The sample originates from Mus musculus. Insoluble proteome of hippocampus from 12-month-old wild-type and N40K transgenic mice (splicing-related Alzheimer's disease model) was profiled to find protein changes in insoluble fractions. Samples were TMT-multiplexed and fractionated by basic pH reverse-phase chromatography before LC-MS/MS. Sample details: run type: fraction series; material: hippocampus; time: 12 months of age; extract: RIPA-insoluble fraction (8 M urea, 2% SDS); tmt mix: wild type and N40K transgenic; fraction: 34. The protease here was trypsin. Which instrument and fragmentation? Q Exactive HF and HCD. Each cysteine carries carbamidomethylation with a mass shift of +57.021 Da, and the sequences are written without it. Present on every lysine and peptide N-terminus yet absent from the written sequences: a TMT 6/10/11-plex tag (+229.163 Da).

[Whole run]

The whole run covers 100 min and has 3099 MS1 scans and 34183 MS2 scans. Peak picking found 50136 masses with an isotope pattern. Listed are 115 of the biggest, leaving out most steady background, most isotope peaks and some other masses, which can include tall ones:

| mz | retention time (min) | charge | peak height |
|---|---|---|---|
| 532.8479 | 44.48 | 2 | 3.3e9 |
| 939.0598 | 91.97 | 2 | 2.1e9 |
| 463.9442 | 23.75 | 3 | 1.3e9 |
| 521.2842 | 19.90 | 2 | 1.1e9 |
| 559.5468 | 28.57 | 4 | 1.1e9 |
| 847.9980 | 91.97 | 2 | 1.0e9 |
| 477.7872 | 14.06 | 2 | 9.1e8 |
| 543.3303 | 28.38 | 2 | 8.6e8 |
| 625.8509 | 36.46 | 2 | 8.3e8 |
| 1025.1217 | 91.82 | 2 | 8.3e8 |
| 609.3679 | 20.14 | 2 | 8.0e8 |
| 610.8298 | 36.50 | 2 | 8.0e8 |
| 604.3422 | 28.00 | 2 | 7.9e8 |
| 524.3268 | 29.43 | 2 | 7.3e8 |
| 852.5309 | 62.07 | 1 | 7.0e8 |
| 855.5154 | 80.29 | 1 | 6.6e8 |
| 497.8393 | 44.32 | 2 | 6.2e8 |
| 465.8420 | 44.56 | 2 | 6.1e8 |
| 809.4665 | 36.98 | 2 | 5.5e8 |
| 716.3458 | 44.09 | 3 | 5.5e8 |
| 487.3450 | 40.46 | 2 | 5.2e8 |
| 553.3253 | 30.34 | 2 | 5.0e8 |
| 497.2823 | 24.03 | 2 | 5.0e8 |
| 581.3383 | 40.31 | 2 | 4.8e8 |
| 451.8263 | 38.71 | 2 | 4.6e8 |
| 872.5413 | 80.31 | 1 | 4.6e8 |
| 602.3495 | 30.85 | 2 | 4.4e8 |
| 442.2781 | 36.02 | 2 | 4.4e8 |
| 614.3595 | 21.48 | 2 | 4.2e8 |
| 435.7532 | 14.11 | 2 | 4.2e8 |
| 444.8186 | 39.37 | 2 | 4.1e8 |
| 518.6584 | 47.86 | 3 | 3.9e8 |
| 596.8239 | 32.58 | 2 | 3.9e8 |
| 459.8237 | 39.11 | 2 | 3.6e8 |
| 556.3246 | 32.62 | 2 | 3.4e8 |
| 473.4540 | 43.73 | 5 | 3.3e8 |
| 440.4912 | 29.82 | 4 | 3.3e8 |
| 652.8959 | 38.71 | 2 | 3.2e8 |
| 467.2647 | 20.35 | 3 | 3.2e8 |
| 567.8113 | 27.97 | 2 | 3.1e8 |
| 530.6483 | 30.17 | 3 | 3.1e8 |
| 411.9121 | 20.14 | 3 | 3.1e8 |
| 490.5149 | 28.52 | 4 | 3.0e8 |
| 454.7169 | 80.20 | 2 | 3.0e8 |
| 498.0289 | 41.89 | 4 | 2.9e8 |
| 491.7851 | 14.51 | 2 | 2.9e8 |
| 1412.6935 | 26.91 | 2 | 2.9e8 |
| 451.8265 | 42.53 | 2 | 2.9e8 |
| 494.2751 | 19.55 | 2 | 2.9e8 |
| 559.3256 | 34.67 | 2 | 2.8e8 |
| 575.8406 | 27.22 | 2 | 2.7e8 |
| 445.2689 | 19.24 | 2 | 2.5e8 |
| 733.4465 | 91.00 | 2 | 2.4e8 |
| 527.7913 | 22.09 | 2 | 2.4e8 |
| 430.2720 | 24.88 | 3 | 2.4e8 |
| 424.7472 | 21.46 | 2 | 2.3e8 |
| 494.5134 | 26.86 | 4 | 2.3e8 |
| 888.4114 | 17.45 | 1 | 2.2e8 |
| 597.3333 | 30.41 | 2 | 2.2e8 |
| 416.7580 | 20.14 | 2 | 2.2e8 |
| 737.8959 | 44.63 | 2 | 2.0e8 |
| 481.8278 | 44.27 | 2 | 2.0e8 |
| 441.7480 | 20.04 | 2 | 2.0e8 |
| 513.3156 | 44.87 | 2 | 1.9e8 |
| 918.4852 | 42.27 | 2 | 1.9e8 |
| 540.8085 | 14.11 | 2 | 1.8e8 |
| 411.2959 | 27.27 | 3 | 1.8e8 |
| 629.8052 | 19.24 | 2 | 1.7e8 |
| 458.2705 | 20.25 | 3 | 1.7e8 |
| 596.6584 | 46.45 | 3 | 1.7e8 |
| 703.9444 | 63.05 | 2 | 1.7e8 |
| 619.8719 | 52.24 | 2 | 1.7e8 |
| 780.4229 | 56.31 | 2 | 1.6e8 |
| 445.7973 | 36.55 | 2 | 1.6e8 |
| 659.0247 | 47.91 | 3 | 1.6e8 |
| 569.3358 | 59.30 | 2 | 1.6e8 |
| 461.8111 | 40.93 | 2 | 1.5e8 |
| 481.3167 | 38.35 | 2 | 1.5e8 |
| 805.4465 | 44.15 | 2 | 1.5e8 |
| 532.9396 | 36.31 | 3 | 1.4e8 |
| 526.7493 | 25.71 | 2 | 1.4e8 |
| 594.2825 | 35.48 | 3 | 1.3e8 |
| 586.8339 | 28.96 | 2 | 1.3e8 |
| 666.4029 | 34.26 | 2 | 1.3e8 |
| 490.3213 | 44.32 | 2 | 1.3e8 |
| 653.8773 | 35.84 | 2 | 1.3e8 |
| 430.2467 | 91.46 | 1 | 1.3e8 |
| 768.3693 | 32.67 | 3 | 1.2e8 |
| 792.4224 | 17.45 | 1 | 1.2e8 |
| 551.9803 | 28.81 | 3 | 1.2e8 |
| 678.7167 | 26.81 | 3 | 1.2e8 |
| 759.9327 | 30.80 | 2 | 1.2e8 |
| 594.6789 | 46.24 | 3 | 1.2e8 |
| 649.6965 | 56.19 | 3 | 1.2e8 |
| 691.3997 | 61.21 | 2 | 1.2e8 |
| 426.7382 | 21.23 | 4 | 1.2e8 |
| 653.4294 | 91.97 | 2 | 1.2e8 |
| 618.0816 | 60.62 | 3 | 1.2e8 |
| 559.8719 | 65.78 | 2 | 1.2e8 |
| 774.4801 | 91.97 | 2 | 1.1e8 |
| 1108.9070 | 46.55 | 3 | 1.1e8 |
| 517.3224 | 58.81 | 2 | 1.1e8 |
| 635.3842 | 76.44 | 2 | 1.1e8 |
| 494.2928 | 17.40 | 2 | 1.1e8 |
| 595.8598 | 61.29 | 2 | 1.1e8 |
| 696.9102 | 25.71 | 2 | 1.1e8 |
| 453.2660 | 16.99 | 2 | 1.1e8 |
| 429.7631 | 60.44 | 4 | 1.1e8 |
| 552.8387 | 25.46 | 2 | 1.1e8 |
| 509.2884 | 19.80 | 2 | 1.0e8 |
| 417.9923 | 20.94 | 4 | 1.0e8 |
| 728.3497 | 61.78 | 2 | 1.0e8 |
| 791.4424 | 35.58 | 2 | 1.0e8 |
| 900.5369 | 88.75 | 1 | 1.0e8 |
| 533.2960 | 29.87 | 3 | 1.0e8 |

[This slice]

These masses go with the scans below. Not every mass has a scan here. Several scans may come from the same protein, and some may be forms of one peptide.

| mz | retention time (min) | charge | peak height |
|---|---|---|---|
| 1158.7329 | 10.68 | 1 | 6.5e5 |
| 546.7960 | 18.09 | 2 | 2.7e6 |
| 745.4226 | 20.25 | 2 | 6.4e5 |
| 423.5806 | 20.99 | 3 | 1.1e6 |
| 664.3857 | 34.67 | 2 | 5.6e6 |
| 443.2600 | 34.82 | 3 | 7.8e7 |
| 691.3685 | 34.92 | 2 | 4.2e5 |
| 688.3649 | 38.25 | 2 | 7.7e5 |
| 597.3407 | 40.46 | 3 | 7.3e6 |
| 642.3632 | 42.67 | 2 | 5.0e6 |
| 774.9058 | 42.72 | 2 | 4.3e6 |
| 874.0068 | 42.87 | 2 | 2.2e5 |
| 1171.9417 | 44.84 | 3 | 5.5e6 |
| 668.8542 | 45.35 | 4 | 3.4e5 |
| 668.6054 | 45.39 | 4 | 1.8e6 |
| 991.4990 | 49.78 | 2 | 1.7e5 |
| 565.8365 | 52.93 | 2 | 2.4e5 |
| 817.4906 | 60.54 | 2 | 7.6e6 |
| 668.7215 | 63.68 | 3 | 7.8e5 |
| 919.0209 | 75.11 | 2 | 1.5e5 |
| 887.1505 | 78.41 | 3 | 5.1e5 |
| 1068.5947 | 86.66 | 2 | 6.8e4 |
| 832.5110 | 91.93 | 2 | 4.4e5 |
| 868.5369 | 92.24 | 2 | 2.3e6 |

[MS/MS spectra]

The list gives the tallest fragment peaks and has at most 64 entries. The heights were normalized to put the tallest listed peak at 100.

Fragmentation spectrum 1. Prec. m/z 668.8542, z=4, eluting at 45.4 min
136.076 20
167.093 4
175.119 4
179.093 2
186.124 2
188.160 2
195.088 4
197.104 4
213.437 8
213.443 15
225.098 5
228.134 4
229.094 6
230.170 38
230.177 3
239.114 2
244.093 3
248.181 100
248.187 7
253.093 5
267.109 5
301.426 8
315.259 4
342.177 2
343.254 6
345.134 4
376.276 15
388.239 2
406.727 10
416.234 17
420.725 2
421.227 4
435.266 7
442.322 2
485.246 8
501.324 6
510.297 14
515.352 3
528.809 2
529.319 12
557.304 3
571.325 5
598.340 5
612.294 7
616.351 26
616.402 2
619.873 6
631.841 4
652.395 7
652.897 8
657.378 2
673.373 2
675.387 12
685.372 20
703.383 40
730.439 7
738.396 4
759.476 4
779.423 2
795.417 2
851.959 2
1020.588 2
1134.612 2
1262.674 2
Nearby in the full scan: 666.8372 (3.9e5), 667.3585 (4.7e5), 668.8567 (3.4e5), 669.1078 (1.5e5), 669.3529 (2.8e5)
Matched peaks:
376.276,y1
510.297,y6 2+
1134.612,y7
1262.674,y8
631.841,y8 2+
738.396,y10 2+
795.417,y11 2+
851.959,y12 2+
416.234,b2
529.319,b3
616.351,b4
703.383,b5
420.725,b6 2+
485.246,b7 2+
515.352,y2-NH3
759.476,y4-NH3
598.340,b4-H2O
685.372,b5-H2O
388.239,a2
501.324,a3
675.387,a5
342.177,internal LNN
230.170,whole tag
421.227,b6 2+ isotope
Putative peptide: GEISSHELNNVQDNEMLRK as its M+1 isotope
Assignment confidence: high

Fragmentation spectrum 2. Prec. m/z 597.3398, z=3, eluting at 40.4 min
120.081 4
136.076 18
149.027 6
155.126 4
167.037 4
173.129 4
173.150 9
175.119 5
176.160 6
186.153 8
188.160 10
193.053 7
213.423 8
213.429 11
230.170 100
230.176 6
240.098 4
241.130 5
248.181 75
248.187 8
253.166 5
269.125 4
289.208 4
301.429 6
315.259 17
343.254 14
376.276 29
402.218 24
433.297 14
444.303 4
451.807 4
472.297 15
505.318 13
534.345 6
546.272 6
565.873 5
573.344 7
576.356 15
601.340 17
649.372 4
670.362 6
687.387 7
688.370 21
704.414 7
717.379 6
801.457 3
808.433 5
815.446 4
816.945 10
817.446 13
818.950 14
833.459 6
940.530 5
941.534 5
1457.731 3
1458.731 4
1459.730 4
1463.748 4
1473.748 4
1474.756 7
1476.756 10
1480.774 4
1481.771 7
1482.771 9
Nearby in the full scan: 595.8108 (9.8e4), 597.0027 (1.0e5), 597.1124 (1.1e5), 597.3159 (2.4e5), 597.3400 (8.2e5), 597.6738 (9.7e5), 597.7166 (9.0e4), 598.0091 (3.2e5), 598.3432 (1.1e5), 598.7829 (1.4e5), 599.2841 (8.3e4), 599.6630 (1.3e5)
Matched peaks:
376.276,y1
505.318,y2
253.166,y2 2+
576.356,y3
704.414,y4
833.459,y5
343.254,b1
472.297,b2
601.340,b3
688.370,b4
801.457,b5
687.387,y4-NH3
815.446,y5-H2O
670.362,b4-H2O
940.530,b6-NH3
315.259,a1
444.303,a2
573.344,a3
230.170,whole tag
941.534,b6-NH3 isotope
Putative peptide: LEESLREQAEK
Assignment confidence: high

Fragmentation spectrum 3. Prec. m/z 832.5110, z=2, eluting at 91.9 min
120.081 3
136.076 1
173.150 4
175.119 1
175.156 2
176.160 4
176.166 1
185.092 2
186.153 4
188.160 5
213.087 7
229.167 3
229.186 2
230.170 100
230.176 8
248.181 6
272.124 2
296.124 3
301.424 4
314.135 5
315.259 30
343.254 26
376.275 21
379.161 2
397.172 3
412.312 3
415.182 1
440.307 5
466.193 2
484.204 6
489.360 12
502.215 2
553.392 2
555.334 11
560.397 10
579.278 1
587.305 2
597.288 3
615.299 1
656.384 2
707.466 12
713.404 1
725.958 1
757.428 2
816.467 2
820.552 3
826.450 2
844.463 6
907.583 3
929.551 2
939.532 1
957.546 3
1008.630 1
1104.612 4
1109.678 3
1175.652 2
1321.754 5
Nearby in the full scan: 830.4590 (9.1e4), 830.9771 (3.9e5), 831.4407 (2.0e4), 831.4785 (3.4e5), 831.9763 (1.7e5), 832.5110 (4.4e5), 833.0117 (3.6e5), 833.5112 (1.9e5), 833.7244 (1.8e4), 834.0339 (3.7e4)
Matched peaks:
376.275,y1
489.360,y2
560.397,y3
707.466,y4
820.552,y5
907.583,y6
1008.630,y7
1109.678,y8
1321.754,y10
343.254,b1
440.307,b2
555.334,b3
656.384,b4
757.428,b5
844.463,b6
957.546,b7
1104.612,b8
1175.652,b9
826.450,b6-H2O
939.532,b7-H2O
315.259,a1
412.312,a2
816.467,a6
929.551,a7
185.092,internal PD-CO
213.087,internal PD
296.124,internal PDT-H2O
314.135,internal PDT
415.182,internal PDTT
502.215,internal PDTTS
615.299,internal PDTTSI
120.081,imm F
230.170,whole tag
Putative peptide: LPDTTSIFALK
Assignment confidence: high

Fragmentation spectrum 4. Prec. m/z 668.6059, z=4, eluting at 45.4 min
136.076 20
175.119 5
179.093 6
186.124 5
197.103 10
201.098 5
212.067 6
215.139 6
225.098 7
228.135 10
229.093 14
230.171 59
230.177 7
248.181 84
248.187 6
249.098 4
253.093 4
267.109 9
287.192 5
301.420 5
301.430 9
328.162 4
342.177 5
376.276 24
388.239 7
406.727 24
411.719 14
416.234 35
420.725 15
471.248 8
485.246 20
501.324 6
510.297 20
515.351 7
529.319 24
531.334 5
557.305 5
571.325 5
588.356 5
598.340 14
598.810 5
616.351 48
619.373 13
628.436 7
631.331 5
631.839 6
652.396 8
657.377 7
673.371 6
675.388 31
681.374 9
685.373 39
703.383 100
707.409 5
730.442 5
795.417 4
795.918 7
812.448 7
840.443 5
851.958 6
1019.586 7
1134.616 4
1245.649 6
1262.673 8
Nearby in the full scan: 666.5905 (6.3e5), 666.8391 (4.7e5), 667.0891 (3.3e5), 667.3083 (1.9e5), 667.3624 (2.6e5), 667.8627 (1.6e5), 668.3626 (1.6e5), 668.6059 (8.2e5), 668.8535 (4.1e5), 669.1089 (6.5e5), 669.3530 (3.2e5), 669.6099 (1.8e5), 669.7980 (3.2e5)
Matched peaks:
376.276,y1
1019.586,y6
510.297,y6 2+
1134.616,y7
1262.673,y8
631.839,y8 2+
681.374,y9 2+
795.417,y11 2+
851.958,y12 2+
287.192,b1
416.234,b2
529.319,b3
616.351,b4
703.383,b5
840.443,b6
420.725,b6 2+
485.246,b7 2+
598.810,b9 2+
515.351,y2-NH3
628.436,y3-NH3
1245.649,y8-NH3
598.340,b4-H2O
685.373,b5-H2O
411.719,b6-H2O 2+
388.239,a2
501.324,a3
588.356,a4
675.388,a5
812.448,a6
197.103,internal SH-CO
201.098,internal NN-CO
225.098,internal SH
228.135,internal LN
229.093,internal NN
249.098,internal HE-H2O
267.109,internal HE
328.162,internal NNV
342.177,internal LNN
230.171,whole tag
795.918,y11 2+ isotope
Putative peptide: GEISSHELNNVQDNEMLRK
Assignment confidence: high

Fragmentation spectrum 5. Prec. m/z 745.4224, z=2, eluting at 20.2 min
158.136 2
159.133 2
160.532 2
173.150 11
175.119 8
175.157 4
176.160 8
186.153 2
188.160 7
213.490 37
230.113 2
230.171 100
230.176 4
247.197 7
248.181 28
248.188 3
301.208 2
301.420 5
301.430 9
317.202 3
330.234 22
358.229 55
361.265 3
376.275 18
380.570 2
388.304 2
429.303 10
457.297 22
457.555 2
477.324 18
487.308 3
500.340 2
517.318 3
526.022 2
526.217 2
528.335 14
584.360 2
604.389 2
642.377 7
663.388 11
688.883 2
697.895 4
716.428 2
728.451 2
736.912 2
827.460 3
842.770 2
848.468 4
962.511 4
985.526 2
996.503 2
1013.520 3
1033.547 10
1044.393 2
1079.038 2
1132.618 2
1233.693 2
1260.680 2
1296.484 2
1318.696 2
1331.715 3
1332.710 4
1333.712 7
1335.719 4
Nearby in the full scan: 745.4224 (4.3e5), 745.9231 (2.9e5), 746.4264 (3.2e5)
Matched peaks:
376.275,y1
477.324,y2
663.388,y4
848.468,y6
962.511,y7
1033.547,y8
1132.618,y9
358.229,b1
457.297,b2
528.335,b3
642.377,b4
827.460,b6
1013.520,b8
996.503,b8-NH3
330.234,a1
429.303,a2
500.340,a3
985.526,a8
736.912,precursor-NH3 2+
230.171,whole tag
Putative peptide: QVANGQGETK
Assignment confidence: high

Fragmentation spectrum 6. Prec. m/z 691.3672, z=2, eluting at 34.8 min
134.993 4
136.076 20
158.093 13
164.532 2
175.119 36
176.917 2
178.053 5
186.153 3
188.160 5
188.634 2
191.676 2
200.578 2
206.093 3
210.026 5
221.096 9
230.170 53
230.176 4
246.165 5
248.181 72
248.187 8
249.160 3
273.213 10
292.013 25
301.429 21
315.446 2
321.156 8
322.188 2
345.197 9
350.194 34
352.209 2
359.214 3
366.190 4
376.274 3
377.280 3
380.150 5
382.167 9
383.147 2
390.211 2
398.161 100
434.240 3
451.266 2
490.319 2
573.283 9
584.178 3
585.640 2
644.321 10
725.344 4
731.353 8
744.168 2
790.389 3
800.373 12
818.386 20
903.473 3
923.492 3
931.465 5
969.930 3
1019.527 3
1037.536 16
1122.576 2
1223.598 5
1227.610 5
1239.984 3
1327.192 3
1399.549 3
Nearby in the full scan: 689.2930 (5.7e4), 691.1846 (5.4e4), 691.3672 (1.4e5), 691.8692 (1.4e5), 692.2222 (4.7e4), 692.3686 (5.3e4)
Matched peaks:
175.119,y1
451.266,y3
923.492,y9
1037.536,y10
345.197,b1
573.283,b4
644.321,b5
731.353,b6
818.386,b7
931.465,b8
158.093,y1-NH3
321.156,y2-NH3
434.240,y3-NH3
1019.527,y10-H2O
800.373,b7-H2O
790.389,a7
903.473,a8
136.076,imm Y
230.170,whole tag
Putative peptide: DNGGASSILYR
Assignment confidence: high

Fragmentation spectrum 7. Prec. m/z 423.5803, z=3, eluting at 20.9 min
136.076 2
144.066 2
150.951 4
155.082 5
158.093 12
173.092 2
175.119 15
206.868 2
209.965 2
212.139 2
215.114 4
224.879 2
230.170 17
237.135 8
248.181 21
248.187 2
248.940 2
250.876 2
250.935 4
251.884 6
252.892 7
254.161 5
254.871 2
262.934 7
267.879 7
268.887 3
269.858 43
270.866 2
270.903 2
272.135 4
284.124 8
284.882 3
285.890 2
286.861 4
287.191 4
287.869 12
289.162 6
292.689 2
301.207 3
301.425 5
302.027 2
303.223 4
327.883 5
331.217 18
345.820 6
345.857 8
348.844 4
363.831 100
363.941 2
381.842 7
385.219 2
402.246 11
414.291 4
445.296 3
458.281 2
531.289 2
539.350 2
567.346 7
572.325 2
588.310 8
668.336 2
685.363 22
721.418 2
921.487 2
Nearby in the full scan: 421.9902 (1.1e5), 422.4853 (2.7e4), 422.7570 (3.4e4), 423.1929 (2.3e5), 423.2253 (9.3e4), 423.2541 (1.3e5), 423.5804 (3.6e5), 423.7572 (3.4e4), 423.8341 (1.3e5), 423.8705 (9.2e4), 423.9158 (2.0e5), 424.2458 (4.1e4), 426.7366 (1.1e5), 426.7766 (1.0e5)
Matched peaks:
175.119,y1
289.162,y3
402.246,y4
531.289,y5
588.310,y6
685.363,y7
331.217,b1
292.689,b3 2+
158.093,y1-NH3
215.114,y2-NH3
272.135,y3-NH3
385.219,y4-NH3
668.336,y7-NH3
921.487,y9-NH3
567.346,b3-NH3
721.418,b5-NH3
303.223,a1
284.124,internal PGE
230.170,whole tag
Putative peptide: TPRPGELGGR
Assignment confidence: high

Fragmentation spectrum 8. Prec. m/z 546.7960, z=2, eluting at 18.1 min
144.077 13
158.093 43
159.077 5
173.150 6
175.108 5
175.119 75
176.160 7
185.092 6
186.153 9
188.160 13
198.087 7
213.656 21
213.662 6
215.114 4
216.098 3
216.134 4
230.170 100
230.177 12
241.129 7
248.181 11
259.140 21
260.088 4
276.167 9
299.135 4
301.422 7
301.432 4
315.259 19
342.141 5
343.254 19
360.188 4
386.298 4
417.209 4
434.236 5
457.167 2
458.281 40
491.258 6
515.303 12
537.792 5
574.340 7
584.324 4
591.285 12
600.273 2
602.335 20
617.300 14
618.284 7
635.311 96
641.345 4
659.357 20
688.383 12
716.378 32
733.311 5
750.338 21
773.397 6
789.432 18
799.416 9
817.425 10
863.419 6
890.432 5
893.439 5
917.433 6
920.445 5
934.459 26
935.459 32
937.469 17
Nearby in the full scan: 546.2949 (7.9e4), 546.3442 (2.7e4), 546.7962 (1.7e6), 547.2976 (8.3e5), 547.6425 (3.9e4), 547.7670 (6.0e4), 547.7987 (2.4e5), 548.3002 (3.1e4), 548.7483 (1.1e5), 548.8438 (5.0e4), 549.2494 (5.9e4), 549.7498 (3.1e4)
Matched peaks:
175.119,y1
276.167,y2
434.236,y4
491.258,y5
635.311,y7
750.338,y8
343.254,b1
458.281,b2
515.303,b3
602.335,b4
659.357,b5
716.378,b6
817.425,b7
158.093,y1-NH3
259.140,y2-NH3
360.188,y3-NH3
417.209,y4-NH3
617.300,y7-H2O
618.284,y7-NH3
733.311,y8-NH3
584.324,b4-H2O
641.345,b5-H2O
799.416,b7-H2O
315.259,a1
574.340,a4
688.383,a6
789.432,a7
537.792,precursor-H2O 2+
159.077,internal GT
198.087,internal GGT-H2O
216.098,internal GGT
260.088,internal DGS
230.170,whole tag
Putative peptide: LDGSGGTTR
Assignment confidence: high

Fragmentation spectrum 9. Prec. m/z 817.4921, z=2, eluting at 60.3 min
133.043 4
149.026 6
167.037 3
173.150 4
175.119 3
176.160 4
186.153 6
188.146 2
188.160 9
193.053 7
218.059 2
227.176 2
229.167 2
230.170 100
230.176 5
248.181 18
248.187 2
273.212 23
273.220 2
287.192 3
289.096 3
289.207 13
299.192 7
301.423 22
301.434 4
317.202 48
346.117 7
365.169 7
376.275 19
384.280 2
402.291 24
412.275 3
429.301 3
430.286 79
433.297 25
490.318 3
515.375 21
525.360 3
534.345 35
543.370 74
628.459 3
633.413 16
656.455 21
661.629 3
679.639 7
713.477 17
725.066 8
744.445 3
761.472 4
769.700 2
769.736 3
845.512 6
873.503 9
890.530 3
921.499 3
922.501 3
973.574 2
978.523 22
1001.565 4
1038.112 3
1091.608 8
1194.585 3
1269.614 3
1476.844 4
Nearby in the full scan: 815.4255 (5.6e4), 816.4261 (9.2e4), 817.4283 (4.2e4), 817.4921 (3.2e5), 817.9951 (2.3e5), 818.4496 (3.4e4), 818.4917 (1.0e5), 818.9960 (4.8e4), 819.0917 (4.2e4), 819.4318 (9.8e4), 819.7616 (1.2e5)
Matched peaks:
376.275,y1
433.297,y2
534.345,y3
633.413,y4
761.472,y5
921.499,y6
978.523,y7
1091.608,y8
317.202,b1
430.286,b2
543.370,b3
656.455,b4
713.477,b5
873.503,b6
1001.565,b7
744.445,y5-NH3
412.275,b2-H2O
525.360,b3-H2O
289.207,a1
402.291,a2
515.375,a3
628.459,a4
845.512,a6
973.574,a7
218.059,internal GC
227.176,internal LL
289.096,internal CQ
346.117,internal GCQ
133.043,imm C(cam)
230.170,whole tag
922.501,y6 isotope
Putative peptide: SLLIGCQVTGK
Assignment confidence: high

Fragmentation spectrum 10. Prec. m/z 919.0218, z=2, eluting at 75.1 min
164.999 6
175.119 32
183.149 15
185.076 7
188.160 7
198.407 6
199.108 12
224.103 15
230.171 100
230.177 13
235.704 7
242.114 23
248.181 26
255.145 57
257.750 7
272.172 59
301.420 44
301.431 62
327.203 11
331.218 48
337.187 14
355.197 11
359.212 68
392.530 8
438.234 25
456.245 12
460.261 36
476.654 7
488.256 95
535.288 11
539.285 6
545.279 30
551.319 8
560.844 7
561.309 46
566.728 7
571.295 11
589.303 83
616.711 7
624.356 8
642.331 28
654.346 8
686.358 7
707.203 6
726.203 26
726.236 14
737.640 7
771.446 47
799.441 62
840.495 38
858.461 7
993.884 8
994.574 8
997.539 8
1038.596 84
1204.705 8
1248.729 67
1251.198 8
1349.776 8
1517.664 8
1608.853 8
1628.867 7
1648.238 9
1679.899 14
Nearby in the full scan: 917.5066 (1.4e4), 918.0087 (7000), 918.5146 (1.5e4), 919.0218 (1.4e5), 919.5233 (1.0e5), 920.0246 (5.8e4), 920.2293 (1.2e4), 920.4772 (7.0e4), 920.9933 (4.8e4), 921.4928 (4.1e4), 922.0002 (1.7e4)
Matched peaks:
175.119,y1
272.172,y2
840.495,y8
1038.596,y10
1248.729,y12
1349.776,y13
359.212,b1
488.256,b2
589.303,b3
686.358,b4
799.441,b5
997.539,b7
255.145,y2-NH3
571.295,b3-H2O
331.218,a1
460.261,a2
561.309,a3
771.446,a5
199.108,internal TP
224.103,internal PGS-H2O
242.114,internal PGS
355.197,internal PGSI
456.245,internal PGSIT
230.171,whole tag
Putative peptide: EETPIPTPGSITIPR
Assignment confidence: high

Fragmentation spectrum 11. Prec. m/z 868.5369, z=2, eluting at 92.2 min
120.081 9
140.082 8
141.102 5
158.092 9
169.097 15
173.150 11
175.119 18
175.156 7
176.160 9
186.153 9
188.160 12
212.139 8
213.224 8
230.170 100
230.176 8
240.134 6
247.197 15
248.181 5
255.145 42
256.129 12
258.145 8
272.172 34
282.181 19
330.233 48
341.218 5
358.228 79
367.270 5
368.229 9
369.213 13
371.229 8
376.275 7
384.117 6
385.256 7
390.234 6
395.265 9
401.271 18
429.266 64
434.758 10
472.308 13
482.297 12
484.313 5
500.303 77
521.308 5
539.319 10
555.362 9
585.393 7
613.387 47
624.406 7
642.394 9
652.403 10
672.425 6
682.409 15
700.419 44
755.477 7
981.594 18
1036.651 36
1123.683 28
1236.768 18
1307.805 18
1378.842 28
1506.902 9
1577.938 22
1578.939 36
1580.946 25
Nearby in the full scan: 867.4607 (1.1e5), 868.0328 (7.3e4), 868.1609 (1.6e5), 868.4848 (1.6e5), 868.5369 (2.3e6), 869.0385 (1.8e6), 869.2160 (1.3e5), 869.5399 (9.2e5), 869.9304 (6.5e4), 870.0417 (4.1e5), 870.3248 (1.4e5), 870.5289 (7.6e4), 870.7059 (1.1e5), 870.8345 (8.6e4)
Matched peaks:
175.119,y1
272.172,y2
385.256,y3
555.362,y5
642.394,y6
755.477,y7
1036.651,y10
1123.683,y11
1236.768,y12
1307.805,y13
1378.842,y14
358.228,b1
429.266,b2
500.303,b3
613.387,b4
700.419,b5
981.594,b8
158.092,y1-NH3
255.145,y2-NH3
368.229,y3-NH3
482.297,b3-H2O
682.409,b5-H2O
330.233,a1
401.271,a2
472.308,a3
585.393,a4
672.425,a5
141.102,internal PA-CO
169.097,internal PA
240.134,internal LSG-H2O
256.129,internal SPA
258.145,internal LSG
282.181,internal PAL
369.213,internal ALSP
371.229,internal LLSG
395.265,internal PALL
539.319,internal PALLSG
230.170,whole tag
Putative peptide: QAALSPALLSGLLPR
Assignment confidence: high

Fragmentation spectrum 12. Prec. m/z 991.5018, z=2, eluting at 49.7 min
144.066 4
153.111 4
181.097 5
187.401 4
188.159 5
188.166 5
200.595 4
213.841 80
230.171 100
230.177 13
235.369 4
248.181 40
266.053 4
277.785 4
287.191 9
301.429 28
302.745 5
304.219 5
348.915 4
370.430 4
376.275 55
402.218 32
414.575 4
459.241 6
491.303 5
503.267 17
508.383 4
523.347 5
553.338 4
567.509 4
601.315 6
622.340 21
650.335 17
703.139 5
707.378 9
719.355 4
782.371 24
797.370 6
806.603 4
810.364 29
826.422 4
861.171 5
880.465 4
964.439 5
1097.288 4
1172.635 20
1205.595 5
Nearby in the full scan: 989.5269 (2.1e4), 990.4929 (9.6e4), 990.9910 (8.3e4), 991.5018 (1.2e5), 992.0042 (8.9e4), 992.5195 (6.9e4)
Matched peaks:
376.275,y1
491.303,y2
707.378,y4
1172.635,y9
287.191,b1
402.218,b2
503.267,b3
650.335,b4
810.364,b5
964.439,b7
622.340,a4
782.371,a5
230.171,whole tag
Putative peptide: GDTFCPGPTLSEDK
Assignment confidence: high

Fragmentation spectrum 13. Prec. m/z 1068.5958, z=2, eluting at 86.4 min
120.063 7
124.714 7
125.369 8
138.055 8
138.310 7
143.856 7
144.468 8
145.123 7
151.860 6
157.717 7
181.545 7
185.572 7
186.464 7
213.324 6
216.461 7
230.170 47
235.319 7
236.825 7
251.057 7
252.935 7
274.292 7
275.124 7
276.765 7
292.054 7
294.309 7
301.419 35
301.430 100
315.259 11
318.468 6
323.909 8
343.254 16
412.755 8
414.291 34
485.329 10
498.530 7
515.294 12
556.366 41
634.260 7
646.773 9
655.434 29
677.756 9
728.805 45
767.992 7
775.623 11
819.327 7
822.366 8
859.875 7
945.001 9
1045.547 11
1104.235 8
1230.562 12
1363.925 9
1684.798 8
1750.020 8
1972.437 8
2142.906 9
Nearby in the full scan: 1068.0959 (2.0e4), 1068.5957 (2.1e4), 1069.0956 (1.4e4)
Matched peaks:
343.254,b1
414.291,b2
485.329,b3
556.366,b4
655.434,b5
315.259,a1
230.170,whole tag
Putative peptide: LAAAVATTVPFSATM[+15.9949]SPVR as its M+1 isotope
Assignment confidence: low
Alternative assignments: LAAAVATTVPFSATMSP[+15.9949]VR as its M+1 isotope - very low; LAAAVATTVP[+15.9949]FSATMSPVR as its M+1 isotope - very low
The fragments leave the site open.

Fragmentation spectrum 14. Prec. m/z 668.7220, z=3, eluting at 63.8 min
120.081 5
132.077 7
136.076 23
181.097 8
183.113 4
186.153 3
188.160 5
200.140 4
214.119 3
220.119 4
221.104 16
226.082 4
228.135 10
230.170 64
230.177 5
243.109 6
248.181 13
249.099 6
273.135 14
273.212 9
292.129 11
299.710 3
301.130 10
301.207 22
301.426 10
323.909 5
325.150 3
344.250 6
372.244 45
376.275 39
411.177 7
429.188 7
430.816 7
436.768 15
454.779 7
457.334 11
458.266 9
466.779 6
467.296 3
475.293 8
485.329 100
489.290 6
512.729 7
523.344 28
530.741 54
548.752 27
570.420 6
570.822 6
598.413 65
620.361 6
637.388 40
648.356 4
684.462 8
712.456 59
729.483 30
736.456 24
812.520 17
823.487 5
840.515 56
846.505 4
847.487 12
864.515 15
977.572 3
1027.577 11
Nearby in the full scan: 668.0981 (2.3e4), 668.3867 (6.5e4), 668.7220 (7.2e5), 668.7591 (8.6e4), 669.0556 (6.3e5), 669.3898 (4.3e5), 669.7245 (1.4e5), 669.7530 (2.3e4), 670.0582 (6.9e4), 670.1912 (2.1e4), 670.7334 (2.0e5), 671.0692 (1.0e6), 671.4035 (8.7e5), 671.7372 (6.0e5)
Matched peaks:
376.275,y1
523.344,y2
637.388,y3
736.456,y4
864.515,y5
1027.577,y6
301.207,b1
372.244,b2
485.329,b3
598.413,b4
712.456,b5
840.515,b6
977.572,b7
489.290,b7 2+
570.822,b8 2+
620.361,y3-NH3
847.487,y5-NH3
823.487,b6-NH3
273.212,a1
344.250,a2
457.334,a3
570.420,a4
684.462,a5
812.520,a6
200.140,internal LN-CO
214.119,internal VN
228.135,internal LN
243.109,internal NQ
273.135,internal HY-CO
292.129,internal YQ
301.130,internal HY
429.188,internal QHY
120.081,imm F
136.076,imm Y
230.170,whole tag
Putative peptide: AALLNQHYQVNFK
Assignment confidence: high

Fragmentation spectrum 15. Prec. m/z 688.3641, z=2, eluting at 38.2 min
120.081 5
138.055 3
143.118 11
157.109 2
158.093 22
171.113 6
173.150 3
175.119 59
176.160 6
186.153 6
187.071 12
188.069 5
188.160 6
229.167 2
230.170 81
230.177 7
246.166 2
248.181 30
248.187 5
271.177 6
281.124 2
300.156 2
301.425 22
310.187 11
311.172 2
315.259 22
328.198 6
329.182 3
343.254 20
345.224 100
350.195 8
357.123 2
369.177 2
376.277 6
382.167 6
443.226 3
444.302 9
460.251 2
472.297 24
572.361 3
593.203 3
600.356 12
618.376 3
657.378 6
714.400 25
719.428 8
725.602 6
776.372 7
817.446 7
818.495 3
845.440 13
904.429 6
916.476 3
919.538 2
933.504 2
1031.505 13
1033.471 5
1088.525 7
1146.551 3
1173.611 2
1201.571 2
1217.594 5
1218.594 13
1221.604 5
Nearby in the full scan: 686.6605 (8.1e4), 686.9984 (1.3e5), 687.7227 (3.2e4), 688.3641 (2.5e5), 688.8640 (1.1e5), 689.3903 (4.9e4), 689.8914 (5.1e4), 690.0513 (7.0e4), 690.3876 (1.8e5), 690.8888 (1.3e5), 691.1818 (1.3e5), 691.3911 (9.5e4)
Matched peaks:
175.119,y1
345.224,y3
460.251,y4
776.372,y8
904.429,y9
1033.471,y10
343.254,b1
472.297,b2
600.356,b3
657.378,b4
714.400,b5
845.440,b6
916.476,b7
1031.505,b8
1088.525,b9
157.109,y1-H2O
158.093,y1-NH3
271.177,y2-NH3
328.198,y3-NH3
443.226,y4-NH3
315.259,a1
444.302,a2
572.361,a3
817.446,a6
143.118,internal GL-CO
171.113,internal GL
187.071,internal AD
230.170,whole tag
Putative peptide: LEQGGMADGLR
Assignment confidence: high

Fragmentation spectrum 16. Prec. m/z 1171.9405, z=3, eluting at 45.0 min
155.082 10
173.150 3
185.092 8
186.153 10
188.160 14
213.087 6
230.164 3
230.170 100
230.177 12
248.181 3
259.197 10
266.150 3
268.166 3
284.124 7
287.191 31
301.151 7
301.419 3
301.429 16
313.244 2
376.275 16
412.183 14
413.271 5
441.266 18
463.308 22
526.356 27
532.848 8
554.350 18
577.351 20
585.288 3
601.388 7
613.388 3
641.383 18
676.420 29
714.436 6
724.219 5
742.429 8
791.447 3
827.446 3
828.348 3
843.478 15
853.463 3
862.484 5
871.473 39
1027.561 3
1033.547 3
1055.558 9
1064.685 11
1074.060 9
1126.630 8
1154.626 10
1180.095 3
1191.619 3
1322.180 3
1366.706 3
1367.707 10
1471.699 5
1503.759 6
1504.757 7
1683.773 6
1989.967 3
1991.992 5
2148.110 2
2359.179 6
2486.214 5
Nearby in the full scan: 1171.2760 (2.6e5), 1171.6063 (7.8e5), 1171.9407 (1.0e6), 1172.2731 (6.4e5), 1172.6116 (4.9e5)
Matched peaks: none
Putative peptide: unknown

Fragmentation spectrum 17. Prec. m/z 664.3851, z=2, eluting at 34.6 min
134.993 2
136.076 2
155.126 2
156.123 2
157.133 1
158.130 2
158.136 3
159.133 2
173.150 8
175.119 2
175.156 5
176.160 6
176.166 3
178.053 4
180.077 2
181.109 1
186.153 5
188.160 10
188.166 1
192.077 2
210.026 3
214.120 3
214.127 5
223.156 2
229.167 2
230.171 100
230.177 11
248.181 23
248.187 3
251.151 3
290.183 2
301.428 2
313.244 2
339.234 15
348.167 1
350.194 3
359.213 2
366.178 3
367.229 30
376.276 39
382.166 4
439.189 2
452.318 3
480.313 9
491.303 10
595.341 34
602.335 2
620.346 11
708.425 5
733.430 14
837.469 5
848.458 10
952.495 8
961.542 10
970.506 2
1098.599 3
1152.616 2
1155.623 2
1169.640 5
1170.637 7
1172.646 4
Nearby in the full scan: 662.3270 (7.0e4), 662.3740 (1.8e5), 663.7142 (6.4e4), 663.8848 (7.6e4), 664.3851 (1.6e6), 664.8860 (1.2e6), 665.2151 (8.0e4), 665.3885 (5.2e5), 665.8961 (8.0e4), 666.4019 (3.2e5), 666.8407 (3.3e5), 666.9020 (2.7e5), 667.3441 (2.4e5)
Matched peaks:
376.276,y1
491.303,y2
620.346,y3
733.430,y4
848.458,y5
961.542,y6
367.229,b1
480.313,b2
595.341,b3
708.425,b4
837.469,b5
952.495,b6
602.335,y3-H2O
339.234,a1
452.318,a2
230.171,whole tag
Putative peptide: HLDIEDK
Assignment confidence: high

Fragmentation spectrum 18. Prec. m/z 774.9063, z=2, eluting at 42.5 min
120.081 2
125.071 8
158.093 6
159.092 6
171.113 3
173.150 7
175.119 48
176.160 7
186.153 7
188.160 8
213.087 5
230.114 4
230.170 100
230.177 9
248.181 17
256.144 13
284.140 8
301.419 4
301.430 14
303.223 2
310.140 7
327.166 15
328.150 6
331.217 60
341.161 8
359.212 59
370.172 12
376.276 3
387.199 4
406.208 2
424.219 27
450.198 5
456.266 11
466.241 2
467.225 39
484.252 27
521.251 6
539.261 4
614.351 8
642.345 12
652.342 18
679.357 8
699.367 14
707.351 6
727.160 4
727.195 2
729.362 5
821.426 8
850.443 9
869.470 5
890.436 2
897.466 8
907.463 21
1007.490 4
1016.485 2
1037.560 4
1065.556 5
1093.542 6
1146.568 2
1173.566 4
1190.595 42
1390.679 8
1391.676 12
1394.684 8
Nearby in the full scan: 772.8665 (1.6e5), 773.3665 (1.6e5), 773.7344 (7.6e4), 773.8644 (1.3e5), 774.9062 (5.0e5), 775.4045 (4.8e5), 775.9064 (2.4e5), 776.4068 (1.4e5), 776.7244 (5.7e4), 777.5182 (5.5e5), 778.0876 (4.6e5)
Matched peaks:
175.119,y1
387.199,y3
484.252,y4
652.342,y6
850.443,y8
907.463,y9
1093.542,y10
1190.595,y11
359.212,b1
456.266,b2
642.345,b3
699.367,b4
897.466,b6
1065.556,b8
158.093,y1-NH3
370.172,y3-NH3
466.241,y4-H2O
467.225,y4-NH3
890.436,y9-NH3
1173.566,y11-NH3
331.217,a1
614.351,a3
869.470,a6
1037.560,a8
213.087,internal PD
256.144,internal PW-CO
284.140,internal PW
310.140,internal PPD
341.161,internal PWG
539.261,internal PWGPT
159.092,imm W
230.170,whole tag
Putative peptide: EPWGPTPAPPDR
Assignment confidence: high

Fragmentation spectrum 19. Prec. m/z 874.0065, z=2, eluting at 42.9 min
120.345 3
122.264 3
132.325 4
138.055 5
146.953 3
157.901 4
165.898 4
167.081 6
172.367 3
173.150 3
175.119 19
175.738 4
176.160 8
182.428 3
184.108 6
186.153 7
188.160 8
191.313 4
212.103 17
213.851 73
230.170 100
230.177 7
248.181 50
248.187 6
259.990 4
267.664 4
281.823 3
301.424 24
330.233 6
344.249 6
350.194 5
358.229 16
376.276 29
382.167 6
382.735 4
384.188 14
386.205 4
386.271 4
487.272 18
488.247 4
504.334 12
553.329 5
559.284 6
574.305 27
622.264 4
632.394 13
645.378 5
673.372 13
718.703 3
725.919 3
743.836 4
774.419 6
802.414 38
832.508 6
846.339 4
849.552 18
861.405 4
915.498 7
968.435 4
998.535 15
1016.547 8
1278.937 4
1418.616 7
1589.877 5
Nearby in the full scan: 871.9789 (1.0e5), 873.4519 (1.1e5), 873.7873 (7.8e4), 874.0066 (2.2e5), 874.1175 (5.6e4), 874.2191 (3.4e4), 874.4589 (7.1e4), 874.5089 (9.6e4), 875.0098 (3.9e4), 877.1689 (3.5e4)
Matched peaks:
376.276,y1
504.334,y2
632.394,y3
832.508,y5
358.229,b1
487.272,b2
574.305,b3
673.372,b4
802.414,b5
915.498,b6
1016.547,b7
998.535,b7-H2O
330.233,a1
645.378,a4
774.419,a5
230.170,whole tag
Putative peptide: QESVELTVQQK
Assignment confidence: high

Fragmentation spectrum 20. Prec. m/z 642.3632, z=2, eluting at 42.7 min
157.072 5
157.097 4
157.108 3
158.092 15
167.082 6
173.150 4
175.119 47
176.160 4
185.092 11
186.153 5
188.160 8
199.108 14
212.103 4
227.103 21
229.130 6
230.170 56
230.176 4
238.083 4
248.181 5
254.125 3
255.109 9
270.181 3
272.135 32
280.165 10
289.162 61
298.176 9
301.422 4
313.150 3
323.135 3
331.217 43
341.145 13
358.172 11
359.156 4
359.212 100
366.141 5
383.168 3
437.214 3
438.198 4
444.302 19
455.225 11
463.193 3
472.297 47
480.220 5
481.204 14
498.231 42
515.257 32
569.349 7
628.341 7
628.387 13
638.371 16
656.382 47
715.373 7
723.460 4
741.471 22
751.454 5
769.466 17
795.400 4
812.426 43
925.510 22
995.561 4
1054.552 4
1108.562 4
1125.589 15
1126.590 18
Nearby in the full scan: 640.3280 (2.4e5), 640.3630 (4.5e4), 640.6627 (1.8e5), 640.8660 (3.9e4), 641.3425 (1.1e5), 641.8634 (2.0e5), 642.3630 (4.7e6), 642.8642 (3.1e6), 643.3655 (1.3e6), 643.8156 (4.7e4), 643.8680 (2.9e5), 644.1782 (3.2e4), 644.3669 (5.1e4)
Matched peaks:
175.119,y1
289.162,y2
515.257,y4
628.341,y5
715.373,y6
812.426,y7
925.510,y8
359.212,b1
472.297,b2
569.349,b3
656.382,b4
769.466,b5
995.561,b7
157.108,y1-H2O
158.092,y1-NH3
272.135,y2-NH3
498.231,y4-NH3
795.400,y7-NH3
638.371,b4-H2O
751.454,b5-H2O
331.217,a1
444.302,a2
628.387,a4
741.471,a5
157.097,internal PS-CO
167.082,internal PS-H2O
185.092,internal PS
199.108,internal PE-CO
227.103,internal PE
280.165,internal LPS-H2O
298.176,internal LPS
323.135,internal PEN-H2O
341.145,internal PEN
230.170,whole tag
Putative peptide: ELPSIPENR
Assignment confidence: high

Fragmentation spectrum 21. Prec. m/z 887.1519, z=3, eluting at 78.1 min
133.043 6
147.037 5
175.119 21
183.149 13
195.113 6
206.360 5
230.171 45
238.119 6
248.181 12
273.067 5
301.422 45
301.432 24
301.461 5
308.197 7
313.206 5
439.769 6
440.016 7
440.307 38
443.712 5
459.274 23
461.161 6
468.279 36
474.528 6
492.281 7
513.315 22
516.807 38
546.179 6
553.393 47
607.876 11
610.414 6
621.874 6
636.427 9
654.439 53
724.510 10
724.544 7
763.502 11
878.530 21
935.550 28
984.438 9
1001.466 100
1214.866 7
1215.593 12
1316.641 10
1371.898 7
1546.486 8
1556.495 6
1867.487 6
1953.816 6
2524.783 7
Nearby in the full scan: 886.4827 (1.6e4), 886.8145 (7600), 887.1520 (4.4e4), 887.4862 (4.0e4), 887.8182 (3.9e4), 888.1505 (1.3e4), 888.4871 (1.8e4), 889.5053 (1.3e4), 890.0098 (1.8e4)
Matched peaks:
175.119,y1
513.315,y5
1001.466,y9
1215.593,y11
1316.641,y12
440.307,b2
553.393,b3
654.439,b4
878.530,b6
439.769,b6 2+
935.550,b7
468.279,b7 2+
516.807,b8 2+
621.874,b10 2+
984.438,y9-NH3
636.427,b4-H2O
459.274,b7-H2O 2+
195.113,internal PP
308.197,internal PPL
546.179,internal PACCG
133.043,imm C(cam)
230.171,whole tag
Putative peptide: PLLTHSGPPLTTTLPACCGPIAR
Assignment confidence: high

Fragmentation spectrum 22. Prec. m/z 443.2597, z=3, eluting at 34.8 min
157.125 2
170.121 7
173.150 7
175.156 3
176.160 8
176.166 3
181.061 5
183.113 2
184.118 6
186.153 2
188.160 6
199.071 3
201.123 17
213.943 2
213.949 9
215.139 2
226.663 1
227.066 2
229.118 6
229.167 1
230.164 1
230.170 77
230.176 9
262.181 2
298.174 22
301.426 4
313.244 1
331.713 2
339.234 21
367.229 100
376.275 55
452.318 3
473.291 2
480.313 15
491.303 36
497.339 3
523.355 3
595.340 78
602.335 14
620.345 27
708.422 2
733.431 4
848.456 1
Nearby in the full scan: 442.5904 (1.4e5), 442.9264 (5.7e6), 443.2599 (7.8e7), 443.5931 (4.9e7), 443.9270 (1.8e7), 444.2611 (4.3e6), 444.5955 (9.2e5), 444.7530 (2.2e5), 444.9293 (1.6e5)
Same neutral mass as scan 17, at another charge and at about the same time. The peaks in common include that scan's b2, b3, b4, y1, y2, y3, y4 and y5.
Matched peaks:
376.275,y1
491.303,y2
620.345,y3
733.431,y4
848.456,y5
367.229,b1
184.118,b1 2+
480.313,b2
595.340,b3
298.174,b3 2+
708.422,b4
473.291,y2-H2O
602.335,y3-H2O
339.234,a1
452.318,a2
201.123,internal LD-CO
229.118,internal LD
230.170,whole tag
Putative peptide: HLDIEDK
Assignment confidence: high

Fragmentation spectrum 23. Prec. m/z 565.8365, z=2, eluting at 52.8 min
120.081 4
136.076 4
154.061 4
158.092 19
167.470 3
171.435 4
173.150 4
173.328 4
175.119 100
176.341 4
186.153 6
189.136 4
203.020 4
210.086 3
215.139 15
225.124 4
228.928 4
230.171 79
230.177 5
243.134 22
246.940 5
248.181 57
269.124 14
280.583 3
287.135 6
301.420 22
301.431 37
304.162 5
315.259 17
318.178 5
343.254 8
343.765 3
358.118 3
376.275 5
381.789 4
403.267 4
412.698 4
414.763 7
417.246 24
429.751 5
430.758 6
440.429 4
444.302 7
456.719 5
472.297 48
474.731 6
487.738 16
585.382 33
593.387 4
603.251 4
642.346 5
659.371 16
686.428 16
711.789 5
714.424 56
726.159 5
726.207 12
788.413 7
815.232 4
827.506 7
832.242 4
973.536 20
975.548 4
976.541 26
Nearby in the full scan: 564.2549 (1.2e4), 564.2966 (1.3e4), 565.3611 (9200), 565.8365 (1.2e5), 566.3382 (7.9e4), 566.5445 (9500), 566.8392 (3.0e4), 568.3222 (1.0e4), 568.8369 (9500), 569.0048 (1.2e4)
Matched peaks:
175.119,y1
304.162,y2
417.246,y3
659.371,y5
788.413,y6
343.254,b1
472.297,b2
585.382,b3
714.424,b4
827.506,b5
158.092,y1-NH3
287.135,y2-NH3
642.346,y5-NH3
315.259,a1
444.302,a2
686.428,a4
215.139,internal EL-CO
225.124,internal EL-H2O
243.134,internal EL
230.171,whole tag
Putative peptide: LELEIER
Assignment confidence: high

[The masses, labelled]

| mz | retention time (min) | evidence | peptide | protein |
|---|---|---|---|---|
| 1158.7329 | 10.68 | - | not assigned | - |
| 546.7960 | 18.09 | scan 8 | LDGSGGTTR | Slc9a6 |
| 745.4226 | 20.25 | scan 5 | QVANGQGETK | Spag9 |
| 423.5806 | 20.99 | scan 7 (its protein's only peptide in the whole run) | TPRPGELGGR | Ngly1 (rests on one peptide) |
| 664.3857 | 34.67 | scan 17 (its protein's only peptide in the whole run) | HLDIEDK | Chchd3 (rests on one peptide) |
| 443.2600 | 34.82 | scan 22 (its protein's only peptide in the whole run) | HLDIEDK | Chchd3 (rests on one peptide) |
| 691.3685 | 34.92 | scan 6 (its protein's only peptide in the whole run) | DNGGASSILYR | Sntb2 (rests on one peptide) |
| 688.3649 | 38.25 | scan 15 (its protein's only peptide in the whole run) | LEQGGMADGLR | Sart1 (rests on one peptide) |
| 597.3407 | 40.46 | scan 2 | LEESLREQAEK | Kcnj10 |
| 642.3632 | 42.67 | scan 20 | ELPSIPENR | Dennd1a |
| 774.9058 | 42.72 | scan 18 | EPWGPTPAPPDR | Dennd1a |
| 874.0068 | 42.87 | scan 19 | QESVELTVQQK | Fgd1 |
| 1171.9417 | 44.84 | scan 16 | not assigned | - |
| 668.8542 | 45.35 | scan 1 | GEISSHELNNVQDNEMLRK as its M+1 isotope | Slc9a6 |
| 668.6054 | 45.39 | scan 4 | GEISSHELNNVQDNEMLRK | Slc9a6 |
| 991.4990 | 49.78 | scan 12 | GDTFCPGPTLSEDK | Fgd1 |
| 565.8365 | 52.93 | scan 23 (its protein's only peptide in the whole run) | LELEIER | Ssx2ip (rests on one peptide) |
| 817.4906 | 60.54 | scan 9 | SLLIGCQVTGK | Kcnj10 |
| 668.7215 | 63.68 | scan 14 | AALLNQHYQVNFK | Eprs1 |
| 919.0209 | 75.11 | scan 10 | EETPIPTPGSITIPR | Dennd1a |
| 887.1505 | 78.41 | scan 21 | PLLTHSGPPLTTTLPACCGPIAR | Slc9a6 |
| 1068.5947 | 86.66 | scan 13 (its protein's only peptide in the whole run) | LAAAVATTVPFSATM[+15.9949]SPVR as its M+1 isotope (only a guess) | Osbpl6, if the peptide is right (rests on one peptide) |
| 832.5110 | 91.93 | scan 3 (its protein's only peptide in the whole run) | LPDTTSIFALK | Cdk16 (rests on one peptide) |
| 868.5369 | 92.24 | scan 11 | QAALSPALLSGLLPR | Dennd1a |

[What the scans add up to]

- Scans 1, 4, 8 and 21: 3 peptides of Sodium/hydrogen exchanger 6 (Slc9a6, A1L3P4). These scans cover residues 44-52, 158-176 and 581-603 of its 702 residues.
- Scans 2 and 9: 2 peptides of ATP-sensitive inward rectifier potassium channel 10 (Kcnj10, Q9JM63). These scans cover residues 206-216 and 357-367 of its 379 residues.
- Scans 10, 11, 18 and 20: 4 peptides of DENN domain-containing protein 1A (Dennd1a, Q8K382). These scans cover residues 162-170, 553-564, 687-701 and 746-760 of its 1016 residues.
- Scans 12 and 19: 2 peptides of FYVE, RhoGEF and PH domain-containing protein 1 (Fgd1, P52734). These scans cover residues 362-372 and 921-934 of its 960 residues.